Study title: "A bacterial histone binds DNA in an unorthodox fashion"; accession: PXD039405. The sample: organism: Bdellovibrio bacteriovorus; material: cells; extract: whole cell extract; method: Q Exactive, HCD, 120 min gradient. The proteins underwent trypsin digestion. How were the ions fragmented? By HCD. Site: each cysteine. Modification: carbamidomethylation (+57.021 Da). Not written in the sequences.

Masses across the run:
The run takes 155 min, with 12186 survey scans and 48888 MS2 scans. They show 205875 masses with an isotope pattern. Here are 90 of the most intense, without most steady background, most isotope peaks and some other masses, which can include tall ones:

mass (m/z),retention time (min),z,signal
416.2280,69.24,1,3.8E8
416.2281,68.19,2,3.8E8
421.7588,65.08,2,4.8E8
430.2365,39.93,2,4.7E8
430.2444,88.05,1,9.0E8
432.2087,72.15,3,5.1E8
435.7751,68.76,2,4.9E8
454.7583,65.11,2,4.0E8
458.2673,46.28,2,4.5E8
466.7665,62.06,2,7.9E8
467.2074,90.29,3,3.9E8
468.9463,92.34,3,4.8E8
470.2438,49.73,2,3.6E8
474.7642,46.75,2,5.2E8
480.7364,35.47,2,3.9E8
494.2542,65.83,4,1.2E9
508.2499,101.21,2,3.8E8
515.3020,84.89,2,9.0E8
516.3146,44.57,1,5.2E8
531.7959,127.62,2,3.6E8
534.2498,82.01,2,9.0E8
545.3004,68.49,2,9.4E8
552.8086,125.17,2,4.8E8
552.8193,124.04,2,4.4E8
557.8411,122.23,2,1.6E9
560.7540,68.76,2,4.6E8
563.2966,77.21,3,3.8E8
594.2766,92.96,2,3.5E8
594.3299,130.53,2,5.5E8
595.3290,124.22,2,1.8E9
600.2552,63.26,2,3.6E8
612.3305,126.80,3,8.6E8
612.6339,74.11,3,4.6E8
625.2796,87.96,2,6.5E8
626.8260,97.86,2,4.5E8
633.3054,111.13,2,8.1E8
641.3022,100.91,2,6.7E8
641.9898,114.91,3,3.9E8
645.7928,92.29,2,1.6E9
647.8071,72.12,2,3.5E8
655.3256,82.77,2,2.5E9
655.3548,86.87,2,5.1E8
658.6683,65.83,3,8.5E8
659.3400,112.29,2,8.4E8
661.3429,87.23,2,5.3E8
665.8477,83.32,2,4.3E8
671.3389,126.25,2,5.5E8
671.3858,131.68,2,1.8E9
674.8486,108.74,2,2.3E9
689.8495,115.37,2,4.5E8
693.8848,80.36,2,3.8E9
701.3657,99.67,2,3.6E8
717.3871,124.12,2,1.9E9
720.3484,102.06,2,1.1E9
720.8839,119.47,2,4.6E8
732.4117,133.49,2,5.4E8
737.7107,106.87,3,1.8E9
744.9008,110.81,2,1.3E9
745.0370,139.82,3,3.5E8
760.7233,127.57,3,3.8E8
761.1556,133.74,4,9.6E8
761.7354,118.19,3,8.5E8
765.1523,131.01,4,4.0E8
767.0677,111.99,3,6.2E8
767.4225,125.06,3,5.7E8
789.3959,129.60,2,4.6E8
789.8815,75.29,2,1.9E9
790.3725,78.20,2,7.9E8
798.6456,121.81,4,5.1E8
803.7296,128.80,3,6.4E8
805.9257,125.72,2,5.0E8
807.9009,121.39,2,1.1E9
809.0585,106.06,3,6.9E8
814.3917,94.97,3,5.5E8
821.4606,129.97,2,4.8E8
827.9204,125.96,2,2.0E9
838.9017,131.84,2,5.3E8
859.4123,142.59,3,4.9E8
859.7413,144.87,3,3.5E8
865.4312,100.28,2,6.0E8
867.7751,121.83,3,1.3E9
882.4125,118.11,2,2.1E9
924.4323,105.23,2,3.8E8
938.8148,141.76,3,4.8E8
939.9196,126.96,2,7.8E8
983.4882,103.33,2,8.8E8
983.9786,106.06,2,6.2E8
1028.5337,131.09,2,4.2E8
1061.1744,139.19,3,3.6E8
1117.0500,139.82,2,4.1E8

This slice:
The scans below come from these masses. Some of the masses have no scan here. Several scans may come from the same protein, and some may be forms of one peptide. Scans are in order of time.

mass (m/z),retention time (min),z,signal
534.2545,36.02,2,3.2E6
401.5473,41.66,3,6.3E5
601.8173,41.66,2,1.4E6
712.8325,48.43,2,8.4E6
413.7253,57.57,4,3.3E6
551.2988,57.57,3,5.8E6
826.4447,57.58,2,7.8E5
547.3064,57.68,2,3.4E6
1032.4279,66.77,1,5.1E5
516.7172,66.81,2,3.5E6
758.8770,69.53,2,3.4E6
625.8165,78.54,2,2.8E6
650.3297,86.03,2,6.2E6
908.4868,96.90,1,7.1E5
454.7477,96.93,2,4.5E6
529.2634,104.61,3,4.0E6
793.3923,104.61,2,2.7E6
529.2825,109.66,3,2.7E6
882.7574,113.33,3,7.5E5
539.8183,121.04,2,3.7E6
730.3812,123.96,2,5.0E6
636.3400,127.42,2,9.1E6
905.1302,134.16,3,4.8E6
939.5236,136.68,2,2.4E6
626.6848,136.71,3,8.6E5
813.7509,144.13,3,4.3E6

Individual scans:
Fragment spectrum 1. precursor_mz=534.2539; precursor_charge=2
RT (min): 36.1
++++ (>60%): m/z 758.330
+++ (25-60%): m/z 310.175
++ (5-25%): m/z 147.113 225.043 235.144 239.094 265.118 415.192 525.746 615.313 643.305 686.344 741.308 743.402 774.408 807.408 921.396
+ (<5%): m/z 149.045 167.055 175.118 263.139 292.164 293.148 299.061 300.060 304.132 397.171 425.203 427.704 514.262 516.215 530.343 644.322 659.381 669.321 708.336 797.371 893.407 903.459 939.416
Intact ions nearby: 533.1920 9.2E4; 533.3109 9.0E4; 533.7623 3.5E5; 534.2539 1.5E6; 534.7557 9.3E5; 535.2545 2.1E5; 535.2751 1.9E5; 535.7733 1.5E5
Fragment ions:
758.330	b6
310.175	y2
147.113	y1
643.305	b5
741.308	b6-NH3
921.396	b7
415.192	b3
615.313	a5
525.746	precursor-NH3^2
292.164	y2-H2O
514.262	b4
425.203	y3
293.148	y2-NH3
Putative IDs:
- REEVEDYK	secure
Source protein: Peptide chain release factor 3 (prfC, Q6ML87)

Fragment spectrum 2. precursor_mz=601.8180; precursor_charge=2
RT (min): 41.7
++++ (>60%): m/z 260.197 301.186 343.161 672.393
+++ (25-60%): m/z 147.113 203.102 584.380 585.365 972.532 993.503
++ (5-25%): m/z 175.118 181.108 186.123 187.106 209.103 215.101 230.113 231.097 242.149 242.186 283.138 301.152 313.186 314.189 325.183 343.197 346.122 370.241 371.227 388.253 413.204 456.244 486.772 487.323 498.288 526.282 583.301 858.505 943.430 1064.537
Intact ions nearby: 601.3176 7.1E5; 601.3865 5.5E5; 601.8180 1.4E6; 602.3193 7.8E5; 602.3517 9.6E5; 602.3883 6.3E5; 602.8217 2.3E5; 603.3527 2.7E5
Fragment ions:
672.393	y6
260.197	y2
972.532	y9
203.102	a2
147.113	y1
231.097	b2
943.430	b9
413.204	PVTD internal
346.122	b3
242.186	y2-H2O
301.152	DGK internal
526.282	PVTDL internal
486.772	y9^2
Putative IDs:
- TEDGKPVTDLK	secure
Source protein: Peptide chain release factor 3 (prfC, Q6ML87)

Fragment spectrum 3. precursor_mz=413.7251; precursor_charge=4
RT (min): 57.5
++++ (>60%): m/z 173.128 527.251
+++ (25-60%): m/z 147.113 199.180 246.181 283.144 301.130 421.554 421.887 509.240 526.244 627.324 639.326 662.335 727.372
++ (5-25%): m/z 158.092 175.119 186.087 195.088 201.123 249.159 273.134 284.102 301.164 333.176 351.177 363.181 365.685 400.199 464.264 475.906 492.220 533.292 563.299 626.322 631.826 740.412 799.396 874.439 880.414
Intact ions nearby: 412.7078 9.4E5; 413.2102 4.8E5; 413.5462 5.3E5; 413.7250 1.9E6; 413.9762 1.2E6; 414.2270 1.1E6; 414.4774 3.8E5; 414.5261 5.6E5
Fragment ions:
246.181	y2
147.113	y1
639.326	b12^2
421.887	y12^3 13C
421.554	y12^3
662.335	y6
199.180	a2
533.292	y5
631.826	y12^2
563.299	y11^2
799.396	y7
400.199	y7^2
351.177	HGGV internal
740.412	b7
475.906	y13^3
Putative IDs:
- LLYHGGVIHETGEVK	secure
Source protein: Peptide chain release factor 3 (prfC, Q6ML87)

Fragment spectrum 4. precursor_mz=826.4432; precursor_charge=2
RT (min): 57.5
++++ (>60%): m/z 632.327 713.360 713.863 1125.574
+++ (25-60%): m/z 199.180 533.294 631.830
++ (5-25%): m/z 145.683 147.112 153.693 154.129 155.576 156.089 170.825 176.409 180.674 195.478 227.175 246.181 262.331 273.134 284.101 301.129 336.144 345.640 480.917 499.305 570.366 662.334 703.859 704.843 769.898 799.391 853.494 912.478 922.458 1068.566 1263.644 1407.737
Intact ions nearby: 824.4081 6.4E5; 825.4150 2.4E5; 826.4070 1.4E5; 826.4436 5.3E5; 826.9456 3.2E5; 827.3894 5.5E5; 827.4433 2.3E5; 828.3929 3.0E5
The same neutral mass as scan 3, in a different charge state and at about the same time. The peaks in common include that scan's y1, y2, y5, y6, y7 and y12^2.
Fragment ions:
1125.574	y11
632.327	y12^2 13C
713.863	y13^2 13C
713.360	y13^2
631.830	y12^2
533.294	y5
199.180	a2
703.859	b13^2
301.129	YH internal
227.175	b2
799.391	y7
912.478	y8
769.898	y14^2
246.181	y2
853.494	b8
662.334	y6
1068.566	y10
147.112	y1
273.134	YH-CO internal
704.843	y13-NH3^2
Putative IDs:
- LLYHGGVIHETGEVK	secure
Source protein: Peptide chain release factor 3 (prfC, Q6ML87)

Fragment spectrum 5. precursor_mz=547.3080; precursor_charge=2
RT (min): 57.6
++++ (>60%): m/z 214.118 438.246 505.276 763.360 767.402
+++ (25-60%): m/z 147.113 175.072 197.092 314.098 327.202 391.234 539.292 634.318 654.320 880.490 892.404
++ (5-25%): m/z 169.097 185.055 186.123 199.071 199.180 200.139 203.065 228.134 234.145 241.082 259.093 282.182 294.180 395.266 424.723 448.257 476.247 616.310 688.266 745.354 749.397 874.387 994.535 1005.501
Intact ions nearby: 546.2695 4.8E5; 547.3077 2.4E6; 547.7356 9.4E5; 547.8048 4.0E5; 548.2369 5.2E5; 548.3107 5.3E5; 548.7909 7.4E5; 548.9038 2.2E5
Fragment ions:
214.118	b2
438.246	y4
767.402	y7
654.320	y6
539.292	y5
147.113	y1
880.490	y8
327.202	b3
197.092	b2-NH3
200.139	NL-CO internal
186.123	a2
228.134	NL internal
749.397	y7-H2O
994.535	y9
Putative IDs:
- VNLLDTPGHK	probable
Source protein: Peptide chain release factor 3 (prfC, Q6ML87)

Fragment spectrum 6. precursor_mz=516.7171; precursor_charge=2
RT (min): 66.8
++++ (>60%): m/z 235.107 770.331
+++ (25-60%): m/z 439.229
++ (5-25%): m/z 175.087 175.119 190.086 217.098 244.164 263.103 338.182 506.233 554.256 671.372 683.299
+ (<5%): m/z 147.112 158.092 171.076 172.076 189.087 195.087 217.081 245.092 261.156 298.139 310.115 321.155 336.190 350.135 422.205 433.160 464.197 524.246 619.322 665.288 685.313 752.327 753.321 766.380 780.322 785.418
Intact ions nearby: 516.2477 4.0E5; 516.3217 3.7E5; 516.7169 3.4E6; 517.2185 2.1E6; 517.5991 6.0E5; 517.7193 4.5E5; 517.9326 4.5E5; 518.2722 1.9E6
Fragment ions:
235.107	a2
770.331	y6
439.229	y3
554.256	y4
683.299	y5
175.119	y1
263.103	b2
338.182	y2
752.327	y6-H2O
189.087	SE-CO internal
665.288	y5-H2O
321.155	y2-NH3
245.092	b2-H2O
217.081	SE internal
158.092	y1-NH3
350.135	b3
422.205	y3-NH3
Putative IDs:
- DFSEDTYR	secure
Source protein: Peptide chain release factor 3 (prfC, Q6ML87)

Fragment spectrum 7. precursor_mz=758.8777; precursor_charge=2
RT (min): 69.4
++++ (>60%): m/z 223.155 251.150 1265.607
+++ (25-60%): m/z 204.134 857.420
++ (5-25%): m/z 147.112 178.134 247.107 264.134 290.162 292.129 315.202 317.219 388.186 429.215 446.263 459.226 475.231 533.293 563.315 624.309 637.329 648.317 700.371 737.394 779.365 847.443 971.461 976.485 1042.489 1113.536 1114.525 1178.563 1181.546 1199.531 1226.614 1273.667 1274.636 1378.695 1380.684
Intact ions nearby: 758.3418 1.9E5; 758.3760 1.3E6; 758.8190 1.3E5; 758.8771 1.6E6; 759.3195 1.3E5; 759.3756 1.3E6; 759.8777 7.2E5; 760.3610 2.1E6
Fragment ions:
223.155	a2
251.150	b2
1265.607	y12
204.134	y2
533.293	y5
1199.531	b11
317.219	y3
737.394	b7
624.309	b6
147.112	y1
648.317	y6
779.365	y7
1378.695	y13
1178.563	y11
1181.546	b11-H2O
446.263	y4
Putative IDs:
- HISSQALMDSEIGK via the M+1 peak	probable
Source protein: Uncharacterized protein (Bd2386, Q6MKK2)

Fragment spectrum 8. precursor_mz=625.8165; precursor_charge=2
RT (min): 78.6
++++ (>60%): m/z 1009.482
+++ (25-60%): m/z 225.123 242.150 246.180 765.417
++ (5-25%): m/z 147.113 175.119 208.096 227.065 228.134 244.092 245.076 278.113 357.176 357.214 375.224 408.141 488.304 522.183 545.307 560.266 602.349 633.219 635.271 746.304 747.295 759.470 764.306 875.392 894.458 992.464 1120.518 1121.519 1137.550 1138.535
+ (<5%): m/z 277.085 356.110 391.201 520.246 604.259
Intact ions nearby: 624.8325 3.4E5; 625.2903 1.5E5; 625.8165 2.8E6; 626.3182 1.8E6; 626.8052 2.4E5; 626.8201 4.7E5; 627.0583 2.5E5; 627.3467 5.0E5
Fragment ions:
1009.482	y8
242.150	b2
246.180	y2
765.417	y6
225.123	b2-NH3
1121.519	y9-NH3 13C
1120.518	y9-NH3
602.349	y5
147.113	y1
375.224	y3
894.458	y7
560.266	y9-H2O^2
488.304	y4
357.214	y3-H2O
228.134	NL internal
522.183	DEYN internal
278.113	YN internal
244.092	QD internal
357.176	b3
746.304	b6-NH3
1137.550	y9
245.076	DE internal
992.464	y8-NH3
227.065	DE-H2O internal
408.141	DEY internal
Putative IDs:
- LQDEYNLEVK	secure
Source protein: Peptide chain release factor 3 (prfC, Q6ML87)

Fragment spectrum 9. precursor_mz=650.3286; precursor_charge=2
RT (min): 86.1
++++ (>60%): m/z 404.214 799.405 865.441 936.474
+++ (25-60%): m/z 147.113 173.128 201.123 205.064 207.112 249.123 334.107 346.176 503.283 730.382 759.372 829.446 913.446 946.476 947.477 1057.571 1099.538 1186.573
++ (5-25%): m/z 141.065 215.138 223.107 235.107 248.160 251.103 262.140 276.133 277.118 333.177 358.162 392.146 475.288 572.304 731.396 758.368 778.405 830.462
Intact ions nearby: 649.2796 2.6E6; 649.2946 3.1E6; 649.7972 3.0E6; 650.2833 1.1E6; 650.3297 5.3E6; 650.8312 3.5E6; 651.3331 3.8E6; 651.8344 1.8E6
Fragment ions:
865.441	y8
936.474	y9
404.214	y4
1099.538	y10
1186.573	y11
147.113	y1
207.112	YA-CO internal
346.176	b3-H2O
173.128	a2
503.283	y5
201.123	b2
276.133	QF internal
223.107	SY-CO internal
262.140	y2
778.405	y7
235.107	YA internal
333.177	y3
251.103	SY internal
Putative IDs:
- LSYASQFVAADK	probable
Source protein: Peptide chain release factor 3 (prfC, Q6ML87)

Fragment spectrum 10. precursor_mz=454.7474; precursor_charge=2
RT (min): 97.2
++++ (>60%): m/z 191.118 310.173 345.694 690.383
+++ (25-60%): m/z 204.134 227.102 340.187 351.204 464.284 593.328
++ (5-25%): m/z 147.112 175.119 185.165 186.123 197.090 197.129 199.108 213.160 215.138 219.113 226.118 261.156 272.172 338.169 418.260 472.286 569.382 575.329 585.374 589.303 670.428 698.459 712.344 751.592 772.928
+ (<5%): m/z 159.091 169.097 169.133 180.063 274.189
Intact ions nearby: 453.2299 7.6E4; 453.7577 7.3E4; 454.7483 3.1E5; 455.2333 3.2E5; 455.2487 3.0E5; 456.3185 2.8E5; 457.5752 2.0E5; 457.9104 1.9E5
Fragment ions:
345.694	y6^2
690.383	y6
191.118	a2
227.102	PE internal
464.284	y4
351.204	y3
593.328	y5
340.187	PEL internal
204.134	y2
147.112	y1
219.113	b2
199.108	PE-CO internal
186.123	y2-H2O
169.097	AP internal
Putative IDs:
- FAPELFGK	secure
Source protein: Peptide chain release factor 3 (prfC, Q6ML87)

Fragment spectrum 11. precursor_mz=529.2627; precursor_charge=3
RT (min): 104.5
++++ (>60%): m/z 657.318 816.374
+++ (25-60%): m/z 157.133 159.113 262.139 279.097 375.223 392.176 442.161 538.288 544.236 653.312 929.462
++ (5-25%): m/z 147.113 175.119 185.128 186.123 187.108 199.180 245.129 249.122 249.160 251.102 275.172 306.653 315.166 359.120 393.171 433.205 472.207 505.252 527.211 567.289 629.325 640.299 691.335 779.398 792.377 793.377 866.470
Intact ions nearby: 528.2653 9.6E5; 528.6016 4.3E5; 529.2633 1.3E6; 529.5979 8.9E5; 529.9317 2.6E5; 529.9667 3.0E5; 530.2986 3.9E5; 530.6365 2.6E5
Fragment ions:
816.374	y6
657.318	b6
262.139	y2
279.097	YD internal
653.312	y5
544.236	b5
538.288	y4
375.223	y3
929.462	y7
442.161	YDY internal
147.113	y1
251.102	YD-CO internal
527.211	b5-NH3
640.299	b6-NH3
359.120	DDQ internal
186.123	b2
472.207	DDQI internal
629.325	a6
Putative IDs:
- GKDDQILYDYLDK	secure
Source protein: Peptide chain release factor 3 (prfC, Q6ML87)

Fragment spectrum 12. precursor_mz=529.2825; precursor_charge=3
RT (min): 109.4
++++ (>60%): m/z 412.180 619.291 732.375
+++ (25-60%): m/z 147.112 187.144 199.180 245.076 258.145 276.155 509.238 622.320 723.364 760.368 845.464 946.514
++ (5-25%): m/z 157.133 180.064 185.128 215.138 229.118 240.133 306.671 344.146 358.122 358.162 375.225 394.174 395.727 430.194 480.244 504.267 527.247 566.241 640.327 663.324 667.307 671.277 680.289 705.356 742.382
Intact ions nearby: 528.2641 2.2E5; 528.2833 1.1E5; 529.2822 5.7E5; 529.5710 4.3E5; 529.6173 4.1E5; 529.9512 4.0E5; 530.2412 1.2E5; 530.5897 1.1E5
Fragment ions:
619.291	y5
732.375	y6
412.180	b4-H2O
723.364	b7-H2O
845.464	y7
622.320	b6-H2O
946.514	y8
147.112	y1
187.144	LT-CO internal
509.238	b5-H2O
245.076	DE internal
276.155	y2
258.145	y2-H2O
229.118	ID internal
375.225	y3
215.138	LT internal
430.194	b4
358.162	IDE internal
527.247	b5
640.327	b6
504.267	y4
344.146	DEV internal
Putative IDs:
- EGKDPLTLIDEVEK	secure
Source protein: Peptide chain release factor 3 (prfC, Q6ML87)

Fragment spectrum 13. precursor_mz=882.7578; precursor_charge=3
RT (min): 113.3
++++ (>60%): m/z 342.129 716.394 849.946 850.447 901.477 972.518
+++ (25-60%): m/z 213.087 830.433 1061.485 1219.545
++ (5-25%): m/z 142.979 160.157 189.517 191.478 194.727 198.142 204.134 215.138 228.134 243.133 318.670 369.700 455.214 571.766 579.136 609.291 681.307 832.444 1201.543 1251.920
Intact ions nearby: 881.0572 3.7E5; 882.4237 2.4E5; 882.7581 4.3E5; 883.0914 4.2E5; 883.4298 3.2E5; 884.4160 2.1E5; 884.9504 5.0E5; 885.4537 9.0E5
Fragment ions: nothing assigned
Putative IDs: unassigned

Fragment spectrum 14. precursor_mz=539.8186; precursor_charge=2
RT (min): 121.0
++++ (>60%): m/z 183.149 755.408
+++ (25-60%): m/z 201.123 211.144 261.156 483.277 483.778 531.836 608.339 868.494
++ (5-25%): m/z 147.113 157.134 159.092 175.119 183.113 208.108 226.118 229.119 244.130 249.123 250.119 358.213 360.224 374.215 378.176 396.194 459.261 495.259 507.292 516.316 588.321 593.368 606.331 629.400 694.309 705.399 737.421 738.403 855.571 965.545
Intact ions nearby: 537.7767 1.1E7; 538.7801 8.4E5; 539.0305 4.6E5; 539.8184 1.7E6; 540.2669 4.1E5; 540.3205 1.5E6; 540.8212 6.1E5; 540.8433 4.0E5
Fragment ions:
183.149	a2
755.408	y6
211.144	b2
868.494	y7
483.778	y8^2 13C
261.156	y2
483.277	y8^2
608.339	y5
965.545	y8
360.224	y3
147.113	y1
358.213	PIF internal
507.292	y4
249.123	FT internal
606.331	PIFTF internal
396.194	FTF internal
495.259	FTFV internal
459.261	PIFT internal
244.130	y2-NH3
705.399	PIFTFV internal
Putative IDs:
- IPIFTFVNK	secure
Source protein: Peptide chain release factor 3 (prfC, Q6ML87)

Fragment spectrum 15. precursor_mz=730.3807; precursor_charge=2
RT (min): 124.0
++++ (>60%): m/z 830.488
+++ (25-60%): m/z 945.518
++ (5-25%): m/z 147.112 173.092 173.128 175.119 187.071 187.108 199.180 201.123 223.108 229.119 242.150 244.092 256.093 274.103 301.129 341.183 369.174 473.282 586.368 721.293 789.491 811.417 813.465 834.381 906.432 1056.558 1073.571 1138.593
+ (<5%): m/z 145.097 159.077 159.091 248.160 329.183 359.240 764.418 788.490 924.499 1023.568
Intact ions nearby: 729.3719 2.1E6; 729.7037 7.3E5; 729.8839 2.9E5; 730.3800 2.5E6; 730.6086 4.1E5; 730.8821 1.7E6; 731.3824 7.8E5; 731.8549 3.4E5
Fragment ions:
830.488	y7
945.518	y8
1073.571	y9
274.103	b3
256.093	b3-H2O
187.071	b2
473.282	y4
201.123	SL internal
369.174	b4-H2O
242.150	LQ internal
175.119	y1
173.128	SL-CO internal
813.465	y7-NH3
244.092	QD internal
586.368	y5
159.077	a2
359.240	y3
329.183	SLQ internal
Putative IDs:
- GQ[+0.9840]SLQDPFLNALR	secure
Source protein: RNA-binding protein Hfq (hfq, P0A6X5, Escherichia coli)

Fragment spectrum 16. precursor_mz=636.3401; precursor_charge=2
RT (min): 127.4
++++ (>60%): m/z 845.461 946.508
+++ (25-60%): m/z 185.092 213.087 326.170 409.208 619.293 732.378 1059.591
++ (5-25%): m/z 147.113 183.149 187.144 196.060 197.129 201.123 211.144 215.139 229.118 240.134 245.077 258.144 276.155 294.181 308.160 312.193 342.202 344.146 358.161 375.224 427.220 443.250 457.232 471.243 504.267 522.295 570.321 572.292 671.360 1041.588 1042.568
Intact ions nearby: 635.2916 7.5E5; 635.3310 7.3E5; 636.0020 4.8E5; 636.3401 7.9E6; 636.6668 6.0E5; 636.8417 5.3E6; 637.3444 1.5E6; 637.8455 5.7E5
Relative to scan 12, this peptide measures about 314.16 Da lighter. Recurring here: scan 12's y1, y2, y3, y4, y5, y6, y7 and y8. Shifted by that mass: that scan's b5 to 213.087 (b2 here), b6 to 326.170 (b3 here).
Fragment ions:
946.508	y8
845.461	y7
732.378	y6
213.087	b2
185.092	a2
619.293	y5
409.208	b4-H2O
326.170	b3
1059.591	y9
427.220	b4
504.267	y4
276.155	y2
258.144	y2-H2O
183.149	PL-CO internal
215.139	LT internal
308.160	b3-H2O
375.224	y3
358.161	IDE internal
147.113	y1
229.118	ID internal
522.295	b5-H2O
201.123	ID-CO internal
211.144	PL internal
245.077	DE internal
187.144	LT-CO internal
344.146	DEV internal
342.202	LID internal
197.129	LT-H2O internal
443.250	TLID internal
471.243	LIDE internal
294.181	PLT-H2O internal
1041.588	y9-H2O
457.232	IDEV internal
312.193	PLT internal
1042.568	y9-NH3
Putative IDs:
- DPLTLIDEVEK	secure
Source protein: Peptide chain release factor 3 (prfC, Q6ML87)

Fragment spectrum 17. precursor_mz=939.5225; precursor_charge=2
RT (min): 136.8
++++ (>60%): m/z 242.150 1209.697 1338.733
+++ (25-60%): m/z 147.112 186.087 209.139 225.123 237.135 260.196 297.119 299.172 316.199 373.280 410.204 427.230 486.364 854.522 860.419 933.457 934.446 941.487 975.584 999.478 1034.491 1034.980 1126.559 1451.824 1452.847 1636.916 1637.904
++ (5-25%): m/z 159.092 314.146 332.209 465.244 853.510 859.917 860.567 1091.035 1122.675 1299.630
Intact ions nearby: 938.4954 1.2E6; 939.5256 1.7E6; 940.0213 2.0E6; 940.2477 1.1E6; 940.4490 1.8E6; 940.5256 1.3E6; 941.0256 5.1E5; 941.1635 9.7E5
Fragment ions:
242.150	b2
1338.733	y11
1209.697	y10
186.087	QG internal
299.172	b3
486.364	y4
1636.916	y14
373.280	y3
427.230	b4
1451.824	y12
147.112	y1
975.584	y8
260.196	y2
410.204	b4-NH3
225.123	b2-NH3
314.146	QGQ internal
860.567	y7
1122.675	y9
Putative IDs:
- LQGQIESFDQFVILLK	secure
Source protein: RNA-binding protein Hfq (hfq, P0A6X5, Escherichia coli)

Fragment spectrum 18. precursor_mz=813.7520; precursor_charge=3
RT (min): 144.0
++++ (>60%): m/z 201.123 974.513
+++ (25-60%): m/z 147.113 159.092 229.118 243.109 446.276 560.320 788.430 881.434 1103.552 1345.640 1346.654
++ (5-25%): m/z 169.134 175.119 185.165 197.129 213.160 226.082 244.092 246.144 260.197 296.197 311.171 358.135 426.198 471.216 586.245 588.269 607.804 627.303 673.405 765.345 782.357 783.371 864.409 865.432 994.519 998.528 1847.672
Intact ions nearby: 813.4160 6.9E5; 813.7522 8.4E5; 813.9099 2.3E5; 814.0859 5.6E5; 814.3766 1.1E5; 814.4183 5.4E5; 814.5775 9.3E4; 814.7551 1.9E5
Fragment ions:
201.123	a2
974.513	y7
1103.552	y8
881.434	b8
788.430	y6
159.092	W immonium
229.118	b2
446.276	y3
560.320	y4
243.109	NQ internal
147.113	y1
765.345	b7-NH3
426.198	DNPV internal
244.092	QD internal
260.197	y2
296.197	PVV internal
586.245	b5
994.519	b9
213.160	VL internal
864.409	b8-NH3
673.405	y5
169.134	PV-CO internal
197.129	PV internal
471.216	LQDN internal
311.171	NPV internal
185.165	VL-CO internal
358.135	QDN internal
Putative IDs:
- DLQDNPVVLVNQEWDLNWLK via the M+1 peak	secure
Source protein: Peptide chain release factor 3 (prfC, Q6ML87)

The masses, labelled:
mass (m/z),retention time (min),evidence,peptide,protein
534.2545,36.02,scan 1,REEVEDYK,prfC
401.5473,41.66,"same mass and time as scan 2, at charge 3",TEDGKPVTDLK,prfC
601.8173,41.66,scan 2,TEDGKPVTDLK,prfC
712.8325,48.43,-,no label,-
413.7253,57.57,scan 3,LLYHGGVIHETGEVK,prfC
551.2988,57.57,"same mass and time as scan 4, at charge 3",LLYHGGVIHETGEVK,prfC
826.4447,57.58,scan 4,LLYHGGVIHETGEVK,prfC
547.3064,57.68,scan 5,VNLLDTPGHK,prfC
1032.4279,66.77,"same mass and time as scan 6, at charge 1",DFSEDTYR,prfC
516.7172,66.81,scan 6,DFSEDTYR,prfC
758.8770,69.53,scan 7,HISSQALMDSEIGK via the M+1 peak,Uncharacterized protein (Q6MKK2)
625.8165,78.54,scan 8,LQDEYNLEVK,prfC
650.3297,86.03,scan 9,LSYASQFVAADK,prfC
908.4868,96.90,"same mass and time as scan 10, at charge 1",FAPELFGK,prfC
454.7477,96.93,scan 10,FAPELFGK,prfC
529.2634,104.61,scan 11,GKDDQILYDYLDK,prfC
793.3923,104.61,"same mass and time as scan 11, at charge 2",GKDDQILYDYLDK,prfC
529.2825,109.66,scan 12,EGKDPLTLIDEVEK,prfC
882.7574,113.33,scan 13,no label,-
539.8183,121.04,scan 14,IPIFTFVNK,prfC
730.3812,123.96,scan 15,GQ[+0.9840]SLQDPFLNALR,hfq
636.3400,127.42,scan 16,DPLTLIDEVEK,prfC
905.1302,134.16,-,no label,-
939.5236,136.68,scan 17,LQGQIESFDQFVILLK,hfq
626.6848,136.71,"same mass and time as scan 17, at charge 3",LQGQIESFDQFVILLK,hfq
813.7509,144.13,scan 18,DLQDNPVVLVNQEWDLNWLK via the M+1 peak,prfC

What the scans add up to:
- Scans 1, 2, 3, 4, 5, 6, 8, 9, 10, 11, 12, 14, 16 and 18: 13 peptides of Peptide chain release factor 3 (prfC, Q6ML87). These scans cover residues 34-48, 85-102, 136-144, 148-161, 198-205, 212-224, 346-357, 397-404, 459-468, 482-492 and 500-519 of its 535 residues.
- Scans 15 and 17: 2 peptides of RNA-binding protein Hfq (hfq, P0A6X5, Escherichia coli). These scans cover residues 4-16 and 32-47 of its 102 residues.